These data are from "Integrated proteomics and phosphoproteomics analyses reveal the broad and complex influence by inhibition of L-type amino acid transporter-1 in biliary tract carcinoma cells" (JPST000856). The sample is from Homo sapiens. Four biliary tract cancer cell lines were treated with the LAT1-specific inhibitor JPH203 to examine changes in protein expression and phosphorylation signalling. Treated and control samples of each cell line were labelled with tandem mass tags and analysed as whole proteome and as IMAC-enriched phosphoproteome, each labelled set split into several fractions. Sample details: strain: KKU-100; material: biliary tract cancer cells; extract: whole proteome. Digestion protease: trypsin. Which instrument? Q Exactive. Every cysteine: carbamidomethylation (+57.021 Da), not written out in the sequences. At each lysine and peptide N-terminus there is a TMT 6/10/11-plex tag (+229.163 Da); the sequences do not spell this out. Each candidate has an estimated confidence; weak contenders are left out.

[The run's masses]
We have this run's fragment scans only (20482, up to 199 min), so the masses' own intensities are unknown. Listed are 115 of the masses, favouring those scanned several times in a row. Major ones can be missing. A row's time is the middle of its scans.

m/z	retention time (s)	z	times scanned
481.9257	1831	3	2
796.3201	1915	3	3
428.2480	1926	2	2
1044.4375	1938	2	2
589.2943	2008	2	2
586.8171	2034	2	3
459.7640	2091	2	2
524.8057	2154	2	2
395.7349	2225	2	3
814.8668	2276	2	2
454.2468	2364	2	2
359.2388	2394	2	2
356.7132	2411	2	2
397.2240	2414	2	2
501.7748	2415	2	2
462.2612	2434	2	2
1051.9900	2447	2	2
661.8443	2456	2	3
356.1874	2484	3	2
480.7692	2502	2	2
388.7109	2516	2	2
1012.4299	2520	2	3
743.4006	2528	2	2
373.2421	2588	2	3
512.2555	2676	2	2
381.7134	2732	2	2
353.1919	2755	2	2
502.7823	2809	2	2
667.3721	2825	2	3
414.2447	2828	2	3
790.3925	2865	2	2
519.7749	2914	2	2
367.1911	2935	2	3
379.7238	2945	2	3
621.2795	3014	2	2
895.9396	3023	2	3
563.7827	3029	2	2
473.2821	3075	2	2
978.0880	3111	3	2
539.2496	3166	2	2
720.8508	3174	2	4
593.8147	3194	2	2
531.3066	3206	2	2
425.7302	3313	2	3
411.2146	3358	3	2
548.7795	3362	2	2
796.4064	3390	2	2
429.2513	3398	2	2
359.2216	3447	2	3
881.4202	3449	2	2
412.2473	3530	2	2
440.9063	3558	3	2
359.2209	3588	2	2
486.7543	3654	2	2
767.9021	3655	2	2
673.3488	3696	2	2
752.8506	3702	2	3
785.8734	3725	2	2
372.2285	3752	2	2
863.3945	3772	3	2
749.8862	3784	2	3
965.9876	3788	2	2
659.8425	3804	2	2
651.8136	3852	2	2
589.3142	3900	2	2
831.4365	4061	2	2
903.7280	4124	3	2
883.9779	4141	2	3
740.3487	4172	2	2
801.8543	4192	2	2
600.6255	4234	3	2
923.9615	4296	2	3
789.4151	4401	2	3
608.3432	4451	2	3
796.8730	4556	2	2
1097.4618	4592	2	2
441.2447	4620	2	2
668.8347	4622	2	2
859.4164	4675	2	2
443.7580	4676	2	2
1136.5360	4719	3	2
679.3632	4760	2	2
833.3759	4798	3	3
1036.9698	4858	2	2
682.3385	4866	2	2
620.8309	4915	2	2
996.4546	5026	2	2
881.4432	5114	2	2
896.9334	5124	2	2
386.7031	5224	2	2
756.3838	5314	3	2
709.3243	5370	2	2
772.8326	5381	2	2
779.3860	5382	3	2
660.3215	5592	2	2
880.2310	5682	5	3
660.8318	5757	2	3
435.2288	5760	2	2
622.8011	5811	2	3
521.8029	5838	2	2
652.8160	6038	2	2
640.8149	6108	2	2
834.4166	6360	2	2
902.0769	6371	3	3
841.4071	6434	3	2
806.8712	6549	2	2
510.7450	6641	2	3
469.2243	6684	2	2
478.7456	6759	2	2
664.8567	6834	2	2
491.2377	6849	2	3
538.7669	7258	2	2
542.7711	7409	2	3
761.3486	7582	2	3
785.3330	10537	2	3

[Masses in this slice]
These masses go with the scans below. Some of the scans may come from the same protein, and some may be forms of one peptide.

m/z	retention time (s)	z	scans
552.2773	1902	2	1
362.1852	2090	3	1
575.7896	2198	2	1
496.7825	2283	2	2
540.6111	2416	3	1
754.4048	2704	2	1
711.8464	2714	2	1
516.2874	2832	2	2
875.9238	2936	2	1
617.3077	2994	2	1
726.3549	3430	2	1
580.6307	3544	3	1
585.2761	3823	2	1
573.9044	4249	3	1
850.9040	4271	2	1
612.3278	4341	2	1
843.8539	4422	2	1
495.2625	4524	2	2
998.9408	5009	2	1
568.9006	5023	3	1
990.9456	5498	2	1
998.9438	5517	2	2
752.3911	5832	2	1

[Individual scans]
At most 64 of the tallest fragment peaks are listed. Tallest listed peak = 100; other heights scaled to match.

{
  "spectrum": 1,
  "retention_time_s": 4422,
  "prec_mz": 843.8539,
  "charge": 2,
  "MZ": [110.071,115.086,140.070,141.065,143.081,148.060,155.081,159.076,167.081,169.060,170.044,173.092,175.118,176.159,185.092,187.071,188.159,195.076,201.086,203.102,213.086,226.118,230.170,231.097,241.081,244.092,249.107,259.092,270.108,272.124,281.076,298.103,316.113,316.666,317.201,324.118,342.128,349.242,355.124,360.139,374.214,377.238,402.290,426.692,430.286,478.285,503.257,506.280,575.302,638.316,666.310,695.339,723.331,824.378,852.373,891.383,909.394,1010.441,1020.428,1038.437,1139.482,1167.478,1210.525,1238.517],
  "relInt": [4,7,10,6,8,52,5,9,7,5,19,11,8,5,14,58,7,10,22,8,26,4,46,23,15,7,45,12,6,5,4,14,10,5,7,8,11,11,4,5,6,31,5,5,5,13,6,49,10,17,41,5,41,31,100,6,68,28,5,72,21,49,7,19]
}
Sequence: FECGEGEEAAETE, probability 99%
Source protein: Elongation factor Ts, mitochondrial (TSFM, P43897)
Fragment ions: y1 +E (148.060); y2 +T (249.107); b1 +F (377.238); b2 +E (506.280); b3 +C (666.310); b4 +G (723.331); b5 +E (852.373); b6 +G (909.394); b7 +E (1038.437); b8 +E (1167.478); b9 +A (1238.517); y2-H2O (231.097); y3-H2O (360.139); b6-H2O (891.383); b7-H2O (1020.428); a1 (349.242); a2 (478.285); a3 (638.316); a4 (695.339); a5 (824.378); a7 (1010.441); a8 (1139.482); a9 (1210.525); int. AA-CO (115.086); int. AA (143.081); int. GE-CO (159.076); int. GE-H2O (169.060); int. EA-CO (173.092); int. GE (187.071); int. EA (201.086); int. EE-H2O (241.081); int. GEG (244.092); int. EE (259.092); int. EAA (272.124); int. EGE-H2O (298.103); int. EGE (316.113); intact tag (230.170)

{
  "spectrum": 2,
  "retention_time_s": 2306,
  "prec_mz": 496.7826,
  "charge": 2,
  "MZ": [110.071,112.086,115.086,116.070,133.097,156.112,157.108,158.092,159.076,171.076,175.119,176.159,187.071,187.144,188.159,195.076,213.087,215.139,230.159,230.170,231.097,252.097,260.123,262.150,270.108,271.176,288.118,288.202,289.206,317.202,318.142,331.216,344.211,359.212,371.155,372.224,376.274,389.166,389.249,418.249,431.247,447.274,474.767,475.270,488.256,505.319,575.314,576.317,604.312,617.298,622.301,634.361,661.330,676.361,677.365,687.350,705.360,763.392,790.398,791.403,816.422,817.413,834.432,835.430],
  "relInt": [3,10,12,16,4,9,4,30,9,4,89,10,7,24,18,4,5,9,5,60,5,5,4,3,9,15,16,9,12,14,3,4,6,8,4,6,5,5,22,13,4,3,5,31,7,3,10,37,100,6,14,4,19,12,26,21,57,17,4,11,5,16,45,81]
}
Sequence: STGETIR, probability 99%
Source protein: T-complex protein 1 subunit alpha (TCP1, P17987)
Fragment ions: y1 +R (175.119); y2 +I (288.202); y3 +T (389.249); y5 +GE (575.314); y6 +T (676.361); b1 +S (317.202); b2 +T (418.249); b3 +G (475.270); b4 +E (604.312); b5 +T (705.360); y1-H2O (157.108); y1-NH3 (158.092); y2-NH3 (271.176); y3-NH3 (372.224); b5-H2O (687.350); a1 (289.206); a3 (447.274); a4 (576.317); a5 (677.365); int. TG (159.076); int. GE (187.071); int. TI-CO (187.144); int. ET-H2O (213.087); int. TI (215.139); int. ET (231.097); int. TGE-H2O (270.108); int. TGE (288.118); int. TGET (389.166); imm(R-NH3) (112.086); intact tag (230.170)

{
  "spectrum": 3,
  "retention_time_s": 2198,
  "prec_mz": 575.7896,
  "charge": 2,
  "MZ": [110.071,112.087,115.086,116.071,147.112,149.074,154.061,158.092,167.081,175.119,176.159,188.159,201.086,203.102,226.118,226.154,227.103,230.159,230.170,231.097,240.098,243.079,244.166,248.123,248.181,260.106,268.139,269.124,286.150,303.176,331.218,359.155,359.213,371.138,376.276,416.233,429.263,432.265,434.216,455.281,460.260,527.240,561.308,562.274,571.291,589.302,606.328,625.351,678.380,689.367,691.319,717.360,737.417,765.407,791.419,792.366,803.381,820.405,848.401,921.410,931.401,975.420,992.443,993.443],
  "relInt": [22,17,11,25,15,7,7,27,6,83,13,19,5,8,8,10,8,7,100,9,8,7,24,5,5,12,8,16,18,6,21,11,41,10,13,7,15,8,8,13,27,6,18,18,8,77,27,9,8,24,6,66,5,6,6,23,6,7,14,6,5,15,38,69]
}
Sequence: ETEQMQR, probability 99%
Source protein: STE20-like serine/threonine-protein kinase (SLK, Q9H2G2)
Fragment ions: y1 +R (175.119); y2 +Q (303.176); y3 +M (434.216); y4 +Q (562.274); y5 +E (691.319); y6 +T (792.366); b1 +E (359.213); b2 +T (460.260); b3 +E (589.302); b4 +Q (717.360); b5 +M (848.401); y1-NH3 (158.092); y2-NH3 (286.150); b3-H2O (571.291); a1 (331.218); a2 (432.265); a3 (561.308); a4 (689.367); a5 (820.405); int. TE-CO (203.102); int. TE (231.097); int. QM (260.106); int. TEQ (359.155); imm(R-NH3) (112.087); intact tag (230.170)

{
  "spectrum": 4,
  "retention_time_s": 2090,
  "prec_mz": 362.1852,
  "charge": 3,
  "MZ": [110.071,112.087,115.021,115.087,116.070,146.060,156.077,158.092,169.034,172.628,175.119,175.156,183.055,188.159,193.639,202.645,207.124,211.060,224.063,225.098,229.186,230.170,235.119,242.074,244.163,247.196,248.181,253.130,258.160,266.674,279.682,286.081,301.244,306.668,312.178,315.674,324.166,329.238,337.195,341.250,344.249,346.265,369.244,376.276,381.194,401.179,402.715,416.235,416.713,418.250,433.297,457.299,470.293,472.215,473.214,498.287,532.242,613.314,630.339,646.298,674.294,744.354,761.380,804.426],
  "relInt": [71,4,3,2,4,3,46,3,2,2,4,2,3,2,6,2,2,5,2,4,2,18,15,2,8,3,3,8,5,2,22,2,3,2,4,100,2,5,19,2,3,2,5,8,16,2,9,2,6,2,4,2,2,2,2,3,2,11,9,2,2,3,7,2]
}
Sequence: REDMAPH, probability 99%
Source protein: Unconventional myosin-XVIIIa (MYO18A, Q92614)
Fragment ions: y1 +H (156.077); y2 +P (253.130); y3 +A (324.166); b1++ +R (193.639); b2++ +E (258.160); b3 +D (630.339); b3++ (315.674); b4 +M (761.380); b4++ (381.194); b5++ +A (416.713); y2-H2O (235.119); b2-NH3 (498.287); b3-NH3 (613.314); b3-H2O++ (306.668); b4-NH3 (744.354); imm(H) (110.071); imm(R-NH3) (112.087); intact tag (230.170)

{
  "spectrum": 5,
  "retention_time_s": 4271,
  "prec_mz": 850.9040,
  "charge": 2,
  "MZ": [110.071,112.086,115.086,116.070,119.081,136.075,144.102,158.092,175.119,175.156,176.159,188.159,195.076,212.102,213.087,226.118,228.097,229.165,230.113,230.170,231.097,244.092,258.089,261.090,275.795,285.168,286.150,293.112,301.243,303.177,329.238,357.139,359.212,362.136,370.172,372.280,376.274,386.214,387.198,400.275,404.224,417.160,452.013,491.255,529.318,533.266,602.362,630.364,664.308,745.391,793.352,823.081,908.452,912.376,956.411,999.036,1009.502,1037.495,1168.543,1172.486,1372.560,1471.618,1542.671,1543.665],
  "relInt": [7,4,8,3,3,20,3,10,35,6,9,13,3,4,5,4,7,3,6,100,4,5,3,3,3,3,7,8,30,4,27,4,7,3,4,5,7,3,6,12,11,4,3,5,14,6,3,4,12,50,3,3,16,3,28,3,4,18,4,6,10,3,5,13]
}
Sequence: VAETDYEMETQR, probability 99%
Source protein: Neurofibromin (NF1, P21359)
Fragment ions: y1 +R (175.119); y2 +Q (303.177); y3 +T (404.224); y4 +E (533.266); y5 +M (664.308); y6 +E (793.352); y7 +Y (956.411); y9 +TD (1172.486); y11 +AE (1372.560); b1 +V (329.238); b2 +A (400.275); b3 +E (529.318); b4 +T (630.364); b5 +D (745.391); b6 +Y (908.452); b7 +E (1037.495); b8 +M (1168.543); y1-NH3 (158.092); y2-H2O (285.168); y2-NH3 (286.150); y3-H2O (386.214); y3-NH3 (387.198); a1 (301.243); a2 (372.280); a7 (1009.502); int. TQ-H2O (212.102); int. ET-H2O (213.087); int. TQ (230.113); int. ET (231.097); int. EM (261.090); int. YE (293.112); int. MET (362.136); int. AETD (417.160); imm(R-NH3) (112.086); imm(Y) (136.075); intact tag (230.170)

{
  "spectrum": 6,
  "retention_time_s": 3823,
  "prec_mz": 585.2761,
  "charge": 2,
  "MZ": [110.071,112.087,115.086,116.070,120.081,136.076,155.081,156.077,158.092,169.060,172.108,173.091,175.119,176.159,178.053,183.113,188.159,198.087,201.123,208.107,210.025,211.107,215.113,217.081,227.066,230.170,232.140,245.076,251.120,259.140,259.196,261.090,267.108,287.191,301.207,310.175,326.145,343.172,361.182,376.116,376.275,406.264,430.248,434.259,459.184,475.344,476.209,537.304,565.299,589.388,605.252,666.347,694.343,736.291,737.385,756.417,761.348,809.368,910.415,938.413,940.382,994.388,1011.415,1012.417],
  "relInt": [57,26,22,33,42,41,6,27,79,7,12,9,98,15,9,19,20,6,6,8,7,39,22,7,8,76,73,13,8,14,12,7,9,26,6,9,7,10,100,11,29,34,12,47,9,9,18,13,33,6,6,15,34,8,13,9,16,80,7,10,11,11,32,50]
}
Sequence: GFMEDEGR, probability 99%
Source protein: General transcription factor 3C polypeptide 1 (GTF3C1, Q12789)
Fragment ions: y1 +R (175.119); y2 +G (232.140); y3 +E (361.182); y4 +D (476.209); y5 +E (605.252); y6 +M (736.291); b1 +G (287.191); b2 +F (434.259); b3 +M (565.299); b4 +E (694.343); b5 +D (809.368); b6 +E (938.413); y1-NH3 (158.092); y2-NH3 (215.113); y3-H2O (343.172); y4-NH3 (459.184); a1 (259.196); a2 (406.264); a3 (537.304); a4 (666.347); a6 (910.415); int. ED-CO (217.081); int. ED-H2O (227.066); int. ED (245.076); int. ME (261.090); int. MED (376.116); imm(R-NH3) (112.087); imm(F) (120.081); intact tag (230.170)

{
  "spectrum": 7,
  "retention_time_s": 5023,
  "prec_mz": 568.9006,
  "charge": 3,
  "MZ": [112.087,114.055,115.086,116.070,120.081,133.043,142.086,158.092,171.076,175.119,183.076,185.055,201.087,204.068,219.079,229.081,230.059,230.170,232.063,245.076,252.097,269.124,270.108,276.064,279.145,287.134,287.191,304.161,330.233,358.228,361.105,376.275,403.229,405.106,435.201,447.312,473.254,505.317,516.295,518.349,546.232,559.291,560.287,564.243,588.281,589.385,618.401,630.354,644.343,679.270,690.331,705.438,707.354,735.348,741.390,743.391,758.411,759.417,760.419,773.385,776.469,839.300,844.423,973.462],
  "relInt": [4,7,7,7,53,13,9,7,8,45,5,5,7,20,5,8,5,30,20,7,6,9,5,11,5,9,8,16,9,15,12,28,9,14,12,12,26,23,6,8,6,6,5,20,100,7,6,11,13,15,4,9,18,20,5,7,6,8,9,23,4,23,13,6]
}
Sequence: GAN[Deamidated]DFMCDEMER, probability 99%
Source protein: T-complex protein 1 subunit alpha (TCP1, P17987)
Fragment ions: y1 +R (175.119); y2 +E (304.161); y3 +M (435.201); y4 +E (564.243); y5 +D (679.270); y6 +C (839.300); b1 +G (287.191); b2 +A (358.228); b3 +N[Deamidated] (473.254); b4 +D (588.281); b5 +F (735.348); y1-NH3 (158.092); y2-NH3 (287.134); y4-H2O (546.232); a2 (330.233); a4 (560.287); a5 (707.354); int. DE (245.076); int. CD (276.064); int. CDE (405.106); imm(R-NH3) (112.087); imm(F) (120.081); imm(C(cam)) (133.043); intact tag (230.170)

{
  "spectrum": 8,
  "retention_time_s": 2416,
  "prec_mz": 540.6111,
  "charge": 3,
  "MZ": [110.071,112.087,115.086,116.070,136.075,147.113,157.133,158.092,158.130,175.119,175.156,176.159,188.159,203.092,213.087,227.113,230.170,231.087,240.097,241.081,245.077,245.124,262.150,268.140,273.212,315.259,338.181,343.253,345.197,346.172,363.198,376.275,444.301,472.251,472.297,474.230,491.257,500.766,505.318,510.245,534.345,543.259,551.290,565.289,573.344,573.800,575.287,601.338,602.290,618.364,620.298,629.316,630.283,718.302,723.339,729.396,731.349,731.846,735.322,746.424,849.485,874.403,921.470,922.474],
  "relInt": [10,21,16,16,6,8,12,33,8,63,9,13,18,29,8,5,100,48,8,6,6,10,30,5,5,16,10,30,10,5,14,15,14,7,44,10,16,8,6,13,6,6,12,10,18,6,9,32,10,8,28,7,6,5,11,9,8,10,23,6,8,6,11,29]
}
Sequence: LEEQRDEQTSR, probability 99%
Source protein: Unconventional myosin-XVIIIa (MYO18A, Q92614)
Fragment ions: y1 +R (175.119); y2 +S (262.150); y3 +T (363.198); y4 +Q (491.257); y5 +E (620.298); y6 +D (735.322); y8++ +QR (510.245); b1 +L (343.253); b2 +E (472.297); b3 +E (601.338); b4 +Q (729.396); b6++ +RD (500.766); b7++ +E (565.289); b8++ +Q (629.316); y1-NH3 (158.092); y2-NH3 (245.124); y3-NH3 (346.172); y4-NH3 (474.230); y5-H2O (602.290); y6-NH3 (718.302); y7-NH3 (874.403); y10-H2O++ (630.283); a1 (315.259); a2 (444.301); a3 (573.344); int. DE (245.077); imm(R-NH3) (112.087); intact tag (230.170)

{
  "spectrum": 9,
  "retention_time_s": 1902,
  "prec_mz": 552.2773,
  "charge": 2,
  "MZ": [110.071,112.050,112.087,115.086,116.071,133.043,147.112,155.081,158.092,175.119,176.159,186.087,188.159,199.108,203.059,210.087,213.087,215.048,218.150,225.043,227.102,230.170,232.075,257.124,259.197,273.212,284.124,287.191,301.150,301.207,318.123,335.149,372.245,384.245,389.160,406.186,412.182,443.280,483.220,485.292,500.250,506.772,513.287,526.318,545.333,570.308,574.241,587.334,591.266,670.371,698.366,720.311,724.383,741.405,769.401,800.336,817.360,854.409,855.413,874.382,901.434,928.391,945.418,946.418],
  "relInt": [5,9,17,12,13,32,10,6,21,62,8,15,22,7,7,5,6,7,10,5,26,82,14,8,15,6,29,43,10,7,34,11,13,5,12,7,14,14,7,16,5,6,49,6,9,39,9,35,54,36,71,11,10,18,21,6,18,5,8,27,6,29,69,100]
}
Sequence: GPEGQACR, probability 99%
Source protein: Unconventional myosin-XVIIIa (MYO18A, Q92614)
Fragment ions: y1 +R (175.119); y2 +C (335.149); y3 +A (406.186); y5 +GQ (591.266); y6 +E (720.311); y7 +P (817.360); b1 +G (287.191); b2 +P (384.245); b3 +E (513.287); b4 +G (570.308); b5 +Q (698.366); b6 +A (769.401); y1-NH3 (158.092); y2-NH3 (318.123); y3-NH3 (389.160); y5-NH3 (574.241); y7-NH3 (800.336); a1 (259.197); a3 (485.292); a5 (670.371); a6 (741.405); int. GQA (257.124); int. PEG (284.124); int. PEGQ (412.182); int. PEGQA (483.220); imm(R-NH3) (112.087); imm(C(cam)) (133.043); intact tag (230.170)

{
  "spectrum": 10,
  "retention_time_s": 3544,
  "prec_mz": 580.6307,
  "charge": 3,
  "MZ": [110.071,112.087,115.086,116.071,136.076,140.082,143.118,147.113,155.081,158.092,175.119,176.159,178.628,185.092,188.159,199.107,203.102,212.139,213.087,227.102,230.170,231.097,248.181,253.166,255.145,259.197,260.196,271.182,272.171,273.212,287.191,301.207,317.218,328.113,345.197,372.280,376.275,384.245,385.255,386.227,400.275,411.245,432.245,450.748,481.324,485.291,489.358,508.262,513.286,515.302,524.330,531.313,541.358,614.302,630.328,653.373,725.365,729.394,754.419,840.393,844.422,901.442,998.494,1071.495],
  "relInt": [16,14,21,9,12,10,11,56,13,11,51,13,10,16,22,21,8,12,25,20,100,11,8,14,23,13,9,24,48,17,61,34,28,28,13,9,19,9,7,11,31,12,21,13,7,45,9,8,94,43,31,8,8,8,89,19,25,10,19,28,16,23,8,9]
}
Sequence: GPEPDDETELRPR, probability 99%
Source protein: Eukaryotic translation initiation factor 2-alpha kinase 3 (EIF2AK3, Q9NZJ5)
Fragment ions: y1 +R (175.119); y2 +P (272.171); y4 +LR (541.358); y4++ (271.182); y6++ +TE (386.227); y7++ +E (450.748); y8++ +D (508.262); y10++ +PD (614.302); b1 +G (287.191); b2 +P (384.245); b3 +E (513.286); b5 +PD (725.365); b6 +D (840.393); y1-NH3 (158.092); y2-NH3 (255.145); y3-NH3 (411.245); y4-NH3 (524.330); y5-NH3 (653.373); y6-NH3 (754.419); y8-NH3 (998.494); a1 (259.197); a3 (485.291); int. PDD (328.113); imm(R-NH3) (112.087); intact tag (230.170)

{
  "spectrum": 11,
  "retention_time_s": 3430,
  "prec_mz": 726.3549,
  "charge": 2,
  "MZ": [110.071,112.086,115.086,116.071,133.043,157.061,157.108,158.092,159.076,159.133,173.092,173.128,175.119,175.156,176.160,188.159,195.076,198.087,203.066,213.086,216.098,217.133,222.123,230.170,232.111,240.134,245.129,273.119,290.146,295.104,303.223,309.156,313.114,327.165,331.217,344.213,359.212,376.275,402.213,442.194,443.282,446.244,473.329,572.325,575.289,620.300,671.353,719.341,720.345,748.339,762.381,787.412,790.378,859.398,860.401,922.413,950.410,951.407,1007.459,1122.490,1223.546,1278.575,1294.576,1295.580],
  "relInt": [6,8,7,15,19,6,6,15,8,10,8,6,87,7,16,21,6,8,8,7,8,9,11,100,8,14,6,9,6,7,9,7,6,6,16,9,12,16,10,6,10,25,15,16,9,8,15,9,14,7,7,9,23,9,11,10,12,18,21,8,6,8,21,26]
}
Sequence: TDESGACVIDR, probability 99%
Source protein: BTB/POZ domain-containing protein KCTD18 (KCTD18, Q6PI47)
Fragment ions: y1 +R (175.119); y2 +D (290.146); b1 +T (331.217); b2 +D (446.244); b3 +E (575.289); b5 +SG (719.341); b6 +A (790.378); b7 +C (950.410); y1-H2O (157.108); y1-NH3 (158.092); y2-NH3 (273.119); y8-NH3 (860.401); a1 (303.223); a6 (762.381); a7 (922.413); int. SGA-H2O (198.087); int. SGA (216.098); imm(R-NH3) (112.086); imm(C(cam)) (133.043); intact tag (230.170)

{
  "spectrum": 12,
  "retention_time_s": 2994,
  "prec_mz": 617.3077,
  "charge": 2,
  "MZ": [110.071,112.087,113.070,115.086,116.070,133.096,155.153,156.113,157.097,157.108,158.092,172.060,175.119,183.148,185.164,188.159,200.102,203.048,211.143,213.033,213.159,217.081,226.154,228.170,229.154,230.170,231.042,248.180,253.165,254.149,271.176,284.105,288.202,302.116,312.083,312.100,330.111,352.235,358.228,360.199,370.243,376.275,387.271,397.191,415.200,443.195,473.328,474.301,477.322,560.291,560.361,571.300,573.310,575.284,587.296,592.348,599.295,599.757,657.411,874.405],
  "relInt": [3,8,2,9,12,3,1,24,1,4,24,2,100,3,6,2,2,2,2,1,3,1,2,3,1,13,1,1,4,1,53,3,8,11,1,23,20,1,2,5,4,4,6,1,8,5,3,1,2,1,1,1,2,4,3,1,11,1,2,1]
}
Sequence: unassigned

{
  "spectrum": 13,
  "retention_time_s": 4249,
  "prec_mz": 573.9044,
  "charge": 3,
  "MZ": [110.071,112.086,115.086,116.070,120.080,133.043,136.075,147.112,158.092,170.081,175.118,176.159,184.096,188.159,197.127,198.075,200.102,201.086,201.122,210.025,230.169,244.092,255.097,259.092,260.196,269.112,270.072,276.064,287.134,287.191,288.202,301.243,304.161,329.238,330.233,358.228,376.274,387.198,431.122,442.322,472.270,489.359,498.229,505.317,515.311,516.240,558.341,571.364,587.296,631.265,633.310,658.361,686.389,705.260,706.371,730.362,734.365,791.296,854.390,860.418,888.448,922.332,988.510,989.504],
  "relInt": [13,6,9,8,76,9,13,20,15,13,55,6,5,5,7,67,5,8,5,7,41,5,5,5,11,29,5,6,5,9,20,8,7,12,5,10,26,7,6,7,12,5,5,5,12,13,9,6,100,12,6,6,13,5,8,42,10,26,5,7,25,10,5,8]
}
Compared with scan 7, the neutral mass is about 15.01 Da heavier. Shared peaks include that scan's b1, b2, y1 and y2.
Sequence: GANDFM[Oxidation]CDEMER, probability 70% / GANDFMCDEM[Oxidation]ER, probability 25%
Same sequence; the site is what is uncertain.
Source protein: T-complex protein 1 subunit alpha (TCP1, P17987)
Fragment ions for the first candidate: y1 +R (175.118); y2 +E (304.161); b1 +G (287.191); b2 +A (358.228); b3 +N (472.270); b4 +D (587.296); b5 +F (734.365); y1-NH3 (158.092); y2-NH3 (287.134); y7-CH4SO (922.332); a2 (330.233); a5 (706.371); imm(R-NH3) (112.086); imm(F) (120.080); imm(C(cam)) (133.043); intact tag (230.169)

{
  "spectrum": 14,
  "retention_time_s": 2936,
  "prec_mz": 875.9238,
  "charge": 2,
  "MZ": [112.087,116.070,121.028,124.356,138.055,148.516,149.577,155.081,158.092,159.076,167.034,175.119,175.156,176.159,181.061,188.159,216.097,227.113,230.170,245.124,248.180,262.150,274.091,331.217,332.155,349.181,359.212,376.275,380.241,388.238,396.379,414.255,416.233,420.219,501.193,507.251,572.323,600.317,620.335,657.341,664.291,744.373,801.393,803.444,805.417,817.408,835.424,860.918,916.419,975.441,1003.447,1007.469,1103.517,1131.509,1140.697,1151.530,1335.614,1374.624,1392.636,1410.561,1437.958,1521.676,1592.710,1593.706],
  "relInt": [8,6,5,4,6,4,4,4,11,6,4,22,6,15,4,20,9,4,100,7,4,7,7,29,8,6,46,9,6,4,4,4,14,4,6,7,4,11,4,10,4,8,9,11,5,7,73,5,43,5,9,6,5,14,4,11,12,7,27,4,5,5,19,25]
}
Sequence: EGPSGSGDSQLSASSR, probability 99%
Source protein: General transcription factor 3C polypeptide 1 (GTF3C1, Q12789)
Fragment ions: y1 +R (175.119); y2 +S (262.150); y3 +S (349.181); y4 +A (420.219); y5 +S (507.251); y6 +L (620.335); y8 +SQ (835.424); y10 +GD (1007.469); y12 +GS (1151.530); y14 +PS (1335.614); y15 +G (1392.636); b1 +E (359.212); b2 +G (416.233); b4 +PS (600.317); b5 +G (657.341); b6 +S (744.373); b7 +G (801.393); b8 +D (916.419); b9 +S (1003.447); b10 +Q (1131.509); y1-NH3 (158.092); y2-NH3 (245.124); y3-NH3 (332.155); y8-H2O (817.408); y15-H2O (1374.624); a1 (331.217); a2 (388.238); a4 (572.323); a10 (1103.517); int. GP (155.081); int. SA (159.076); int. SQ (216.097); int. PSGSGD (501.193); imm(R-NH3) (112.087); intact tag (230.170)

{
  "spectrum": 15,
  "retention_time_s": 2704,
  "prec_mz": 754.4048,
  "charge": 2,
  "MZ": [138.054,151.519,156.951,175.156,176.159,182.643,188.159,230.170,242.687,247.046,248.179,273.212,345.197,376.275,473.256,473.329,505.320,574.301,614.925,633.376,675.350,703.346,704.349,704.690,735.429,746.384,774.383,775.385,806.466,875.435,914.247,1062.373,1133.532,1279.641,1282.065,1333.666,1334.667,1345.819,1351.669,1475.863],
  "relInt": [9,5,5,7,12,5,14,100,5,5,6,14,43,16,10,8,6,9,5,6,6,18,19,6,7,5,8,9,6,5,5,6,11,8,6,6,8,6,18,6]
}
Sequence: DQTEATQEK, probability 99%
Source protein: Oxysterol-binding protein-related protein 8 (OSBPL8, Q9BZF1)
Fragment ions: y1 +K (376.275); y2 +E (505.320); y3 +Q (633.376); b1 +D (345.197); b2 +Q (473.256); b3 +T (574.301); b4 +E (703.346); b5 +A (774.383); b6 +T (875.435); a4 (675.350); a5 (746.384); intact tag (230.170)

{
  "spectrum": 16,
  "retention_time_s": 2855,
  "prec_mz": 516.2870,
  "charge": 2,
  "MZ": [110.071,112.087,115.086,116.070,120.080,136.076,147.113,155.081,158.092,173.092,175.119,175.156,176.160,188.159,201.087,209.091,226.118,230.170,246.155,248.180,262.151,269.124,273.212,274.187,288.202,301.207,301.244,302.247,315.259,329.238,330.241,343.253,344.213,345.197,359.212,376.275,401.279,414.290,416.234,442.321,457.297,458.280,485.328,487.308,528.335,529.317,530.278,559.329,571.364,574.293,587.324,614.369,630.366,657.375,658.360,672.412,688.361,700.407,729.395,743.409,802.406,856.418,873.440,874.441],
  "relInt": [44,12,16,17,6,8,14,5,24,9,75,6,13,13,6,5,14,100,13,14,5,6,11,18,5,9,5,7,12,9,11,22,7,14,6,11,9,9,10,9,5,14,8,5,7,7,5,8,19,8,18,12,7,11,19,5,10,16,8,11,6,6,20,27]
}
Sequence: LDEAAQR, probability 95%
Source protein: Pre-mRNA-splicing factor SYF1 (XAB2, Q9HCS7)
Fragment ions: y1 +R (175.119); y5 (574.293); b1 +L (343.253); b2 +D (458.280); b3 +E (587.324); b4 +A (658.360); b5 +A (729.395); y1-NH3 (158.092); a1 (315.259); a3 (559.329); a4 (630.366); imm(R-NH3) (112.087); intact tag (230.170)

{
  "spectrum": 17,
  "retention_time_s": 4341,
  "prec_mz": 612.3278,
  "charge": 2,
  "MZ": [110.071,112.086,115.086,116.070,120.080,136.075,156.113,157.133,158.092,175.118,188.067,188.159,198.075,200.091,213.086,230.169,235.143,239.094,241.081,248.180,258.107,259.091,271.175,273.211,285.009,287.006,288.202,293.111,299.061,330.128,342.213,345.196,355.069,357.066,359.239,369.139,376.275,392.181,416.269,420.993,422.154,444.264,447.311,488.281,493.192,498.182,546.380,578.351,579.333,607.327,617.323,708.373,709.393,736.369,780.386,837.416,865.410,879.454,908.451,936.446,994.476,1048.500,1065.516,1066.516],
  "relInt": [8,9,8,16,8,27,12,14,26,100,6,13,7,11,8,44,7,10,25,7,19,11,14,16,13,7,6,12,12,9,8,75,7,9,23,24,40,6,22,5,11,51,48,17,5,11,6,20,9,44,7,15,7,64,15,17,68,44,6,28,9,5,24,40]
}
Sequence: DVYEEAIR, probability 99%
Source protein: Pre-mRNA-splicing factor SYF1 (XAB2, Q9HCS7)
Fragment ions: y1 +R (175.118); y2 +I (288.202); y3 +A (359.239); y4 +E (488.281); y5 +E (617.323); y6 +Y (780.386); y7 +V (879.454); b1 +D (345.196); b2 +V (444.264); b3 +Y (607.327); b4 +E (736.369); b5 +E (865.410); b6 +A (936.446); y1-NH3 (158.092); y2-NH3 (271.175); y3-NH3 (342.213); a2 (416.269); a3 (579.333); a4 (708.373); a5 (837.416); a6 (908.451); int. EE-H2O (241.081); int. EE (259.091); int. YE (293.111); int. EEA (330.128); int. VYE (392.181); int. YEE (422.154); int. YEEA (493.192); imm(R-NH3) (112.086); imm(Y) (136.075); intact tag (230.169)

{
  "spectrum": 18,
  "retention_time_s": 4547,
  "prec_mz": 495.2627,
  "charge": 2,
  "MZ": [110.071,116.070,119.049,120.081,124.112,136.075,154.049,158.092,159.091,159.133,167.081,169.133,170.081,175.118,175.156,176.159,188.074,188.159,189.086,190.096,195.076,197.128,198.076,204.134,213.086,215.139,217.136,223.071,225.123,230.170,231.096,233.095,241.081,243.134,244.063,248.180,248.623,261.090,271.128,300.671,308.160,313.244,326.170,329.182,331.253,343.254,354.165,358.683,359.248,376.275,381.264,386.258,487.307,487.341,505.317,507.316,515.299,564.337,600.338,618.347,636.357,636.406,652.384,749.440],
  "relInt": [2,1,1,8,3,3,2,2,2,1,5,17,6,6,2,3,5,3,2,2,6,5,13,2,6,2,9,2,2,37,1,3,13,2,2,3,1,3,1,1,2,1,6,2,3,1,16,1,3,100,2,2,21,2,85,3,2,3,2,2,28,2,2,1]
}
Sequence: no reliable match

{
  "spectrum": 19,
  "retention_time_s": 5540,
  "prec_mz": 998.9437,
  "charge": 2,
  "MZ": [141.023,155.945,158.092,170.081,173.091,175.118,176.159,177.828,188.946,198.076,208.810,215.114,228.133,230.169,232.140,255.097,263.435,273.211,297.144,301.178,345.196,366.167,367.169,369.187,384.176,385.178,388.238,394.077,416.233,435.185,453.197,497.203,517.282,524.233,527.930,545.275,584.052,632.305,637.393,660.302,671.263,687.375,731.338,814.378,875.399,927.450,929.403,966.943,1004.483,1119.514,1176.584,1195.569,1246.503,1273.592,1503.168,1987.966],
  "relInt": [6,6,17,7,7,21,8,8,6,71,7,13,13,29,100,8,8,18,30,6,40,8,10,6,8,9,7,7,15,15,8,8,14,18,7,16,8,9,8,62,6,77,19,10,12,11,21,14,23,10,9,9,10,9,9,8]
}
Sequence: DAEDAM[Oxidation]DAMDGAVLDGR, probability 99%
Source protein: Serine/arginine-rich splicing factor 2 (SRSF2, Q01130)
Fragment ions: y1 +R (175.118); y2 +G (232.140); y7 (687.375); y10 +AMD (1004.483); y11 +D (1119.514); b1 +D (345.196); b2 +A (416.233); b3 +E (545.275); b4 +D (660.302); b5 +A (731.338); y1-NH3 (158.092); y2-NH3 (215.114); b6-CH4SO (814.378); b7-CH4SO (929.403); b10-CH4SO (1246.503); a2 (388.238); a3 (517.282); a4 (632.305); precursor-CH4SO++ (966.943); int. GAV (228.133); intact tag (230.169)

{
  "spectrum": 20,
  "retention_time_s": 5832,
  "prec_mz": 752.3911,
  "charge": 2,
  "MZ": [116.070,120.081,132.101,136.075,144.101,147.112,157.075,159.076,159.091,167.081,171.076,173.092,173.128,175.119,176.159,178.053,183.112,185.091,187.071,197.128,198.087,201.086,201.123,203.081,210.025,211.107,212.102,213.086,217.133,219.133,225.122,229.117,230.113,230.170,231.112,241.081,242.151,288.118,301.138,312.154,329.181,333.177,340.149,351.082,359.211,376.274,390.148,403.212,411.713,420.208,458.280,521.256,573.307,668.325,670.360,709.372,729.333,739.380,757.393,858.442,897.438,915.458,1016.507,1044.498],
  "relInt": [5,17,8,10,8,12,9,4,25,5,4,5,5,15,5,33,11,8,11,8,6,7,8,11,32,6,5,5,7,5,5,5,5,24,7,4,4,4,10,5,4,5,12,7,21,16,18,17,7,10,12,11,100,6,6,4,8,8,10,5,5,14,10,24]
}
Sequence: EVDPSTGELQSL, probability 99%
Source protein: Sequestosome-1 (SQSTM1, Q13501)
Fragment ions: y1 +L (132.101); y2 +S (219.133); b1 +E (359.211); b2 +V (458.280); b3 +D (573.307); b4 +P (670.360); b5 +S (757.393); b6 +T (858.442); b7 +G (915.458); b8 +E (1044.498); y2-H2O (201.123); y3-H2O (329.181); b5-H2O (739.380); a8 (1016.507); int. TGE (288.118); int. VDP (312.154); intact tag (230.170)

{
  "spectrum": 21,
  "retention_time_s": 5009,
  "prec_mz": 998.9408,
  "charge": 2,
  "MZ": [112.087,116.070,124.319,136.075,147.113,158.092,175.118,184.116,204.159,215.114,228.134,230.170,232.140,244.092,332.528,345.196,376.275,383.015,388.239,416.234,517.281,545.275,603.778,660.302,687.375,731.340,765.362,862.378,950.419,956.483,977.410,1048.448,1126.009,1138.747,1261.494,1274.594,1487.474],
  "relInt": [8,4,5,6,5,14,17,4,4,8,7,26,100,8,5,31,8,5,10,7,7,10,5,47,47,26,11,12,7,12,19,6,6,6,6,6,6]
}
Same precursor as scan 19, but 9 min earlier. A modification may sit on another residue here, which would move the fragments between the two sites. Recurring here: scan 19's b1, b2, b3, b4, b5, y1, y2 and y7.
Sequence: DAEDAMDAM[Oxidation]DGAVLDGR, probability 99%
Source protein: Serine/arginine-rich splicing factor 2 (SRSF2, Q01130)
Fragment ions: y1 +R (175.118); y2 +G (232.140); y7 (687.375); b1 +D (345.196); b2 +A (416.234); b3 +E (545.275); b4 +D (660.302); b5 +A (731.340); b6 +M (862.378); b7 +D (977.410); b8 +A (1048.448); y1-NH3 (158.092); y2-NH3 (215.114); y10-CH4SO (956.483); a2 (388.239); a3 (517.281); int. GAV (228.134); int. DGA (244.092); imm(R-NH3) (112.087); intact tag (230.170)

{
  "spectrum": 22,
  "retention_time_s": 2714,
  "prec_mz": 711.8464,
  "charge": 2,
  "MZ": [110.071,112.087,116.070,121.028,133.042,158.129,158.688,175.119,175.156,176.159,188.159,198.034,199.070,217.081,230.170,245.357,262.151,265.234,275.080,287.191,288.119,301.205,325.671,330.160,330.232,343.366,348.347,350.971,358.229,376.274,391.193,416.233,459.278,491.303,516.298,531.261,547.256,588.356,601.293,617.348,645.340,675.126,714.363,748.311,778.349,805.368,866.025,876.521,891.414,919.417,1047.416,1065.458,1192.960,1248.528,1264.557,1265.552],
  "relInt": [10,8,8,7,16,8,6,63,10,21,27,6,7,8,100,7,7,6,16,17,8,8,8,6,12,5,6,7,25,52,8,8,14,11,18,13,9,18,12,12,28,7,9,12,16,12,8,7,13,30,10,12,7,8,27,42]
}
Sequence: GATGECNISER, probability 99%
Source protein: BTB/POZ domain-containing protein KCTD3 (KCTD3, Q9Y597)
Fragment ions: y1 +R (175.119); y3 +SE (391.193); y6 +CNI (778.349); y9 +TGE (1065.458); b1 +G (287.191); b2 +A (358.229); b3 +T (459.278); b4 +G (516.298); b5 +E (645.340); b6 +C (805.368); b7 +N (919.417); y5-NH3 (601.293); a2 (330.232); a5 (617.348); a7 (891.414); int. TGE (288.119); imm(R-NH3) (112.087); imm(C(cam)) (133.042); intact tag (230.170)

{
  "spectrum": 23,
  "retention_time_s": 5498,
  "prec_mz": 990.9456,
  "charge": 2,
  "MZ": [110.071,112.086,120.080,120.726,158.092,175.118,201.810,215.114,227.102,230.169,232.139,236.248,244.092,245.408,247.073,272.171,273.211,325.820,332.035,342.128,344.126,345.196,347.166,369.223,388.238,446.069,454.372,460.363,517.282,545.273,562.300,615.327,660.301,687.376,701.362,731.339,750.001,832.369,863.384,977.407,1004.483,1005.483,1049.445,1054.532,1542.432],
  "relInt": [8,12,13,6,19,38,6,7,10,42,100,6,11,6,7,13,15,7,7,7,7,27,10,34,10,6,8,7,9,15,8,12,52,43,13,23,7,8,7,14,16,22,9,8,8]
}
Relative to scan 21, this peptide measures about 15.99 Da lighter. Shared peaks include that scan's b1, b3, b4, b5, b7, y1, y2 and y7.
Sequence: DAEDAMDAMDGAVLDGR, probability 99%
Source protein: Serine/arginine-rich splicing factor 2 (SRSF2, Q01130)
Fragment ions: y1 +R (175.118); y2 +G (232.139); y3 +D (347.166); y7 (687.376); y10 +AMD (1004.483); b1 +D (345.196); b3 +AE (545.273); b4 +D (660.301); b5 +A (731.339); b7 +MD (977.407); y1-NH3 (158.092); y2-NH3 (215.114); a2 (388.238); a3 (517.282); int. DGA (244.092); int. MD (247.073); imm(R-NH3) (112.086); intact tag (230.169)

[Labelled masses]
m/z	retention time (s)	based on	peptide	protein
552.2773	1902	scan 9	GPEGQACR	MYO18A
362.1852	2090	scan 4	REDMAPH	MYO18A
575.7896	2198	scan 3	ETEQMQR	SLK
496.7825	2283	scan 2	STGETIR	TCP1
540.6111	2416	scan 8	LEEQRDEQTSR	MYO18A
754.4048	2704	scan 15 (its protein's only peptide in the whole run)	DQTEATQEK	OSBPL8 (rests on one peptide)
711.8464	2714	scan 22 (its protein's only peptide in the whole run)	GATGECNISER	KCTD3 (rests on one peptide)
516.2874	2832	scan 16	LDEAAQR	XAB2
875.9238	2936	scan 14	EGPSGSGDSQLSASSR	GTF3C1
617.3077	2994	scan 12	no label	-
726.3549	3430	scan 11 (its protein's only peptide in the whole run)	TDESGACVIDR	KCTD18 (rests on one peptide)
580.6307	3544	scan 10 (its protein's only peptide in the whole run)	GPEPDDETELRPR	EIF2AK3 (rests on one peptide)
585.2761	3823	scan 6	GFMEDEGR	GTF3C1
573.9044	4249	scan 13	GANDFM[Oxidation]CDEMER (site uncertain)	TCP1
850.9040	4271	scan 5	VAETDYEMETQR	NF1
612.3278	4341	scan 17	DVYEEAIR	XAB2
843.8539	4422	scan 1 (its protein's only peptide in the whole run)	FECGEGEEAAETE	TSFM (rests on one peptide)
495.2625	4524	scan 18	no label	-
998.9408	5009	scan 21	DAEDAMDAM[Oxidation]DGAVLDGR	SRSF2
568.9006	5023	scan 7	GAN[Deamidated]DFMCDEMER	TCP1
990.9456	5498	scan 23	DAEDAMDAMDGAVLDGR	SRSF2
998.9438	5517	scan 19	DAEDAM[Oxidation]DAMDGAVLDGR	SRSF2
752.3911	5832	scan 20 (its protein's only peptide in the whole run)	EVDPSTGELQSL	SQSTM1 (rests on one peptide)

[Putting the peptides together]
- Scans 2, 7 and 13: 2 peptides of T-complex protein 1 subunit alpha (TCP1, P17987). These scans cover residues 12-18 and 379-390 of its 556 residues.
- Scans 4, 8 and 9: 3 peptides of Unconventional myosin-XVIIIa (MYO18A, Q92614). These scans cover residues 244-251, 467-473 and 1180-1190 of its 2054 residues.
- Scans 6 and 14: 2 peptides of General transcription factor 3C polypeptide 1 (GTF3C1, Q12789). These scans cover residues 415-422 and 743-758 of its 2109 residues.
- Scans 16 and 17: 2 peptides of Pre-mRNA-splicing factor SYF1 (XAB2, Q9HCS7). These scans cover residues 193-199 and 277-284 of its 855 residues.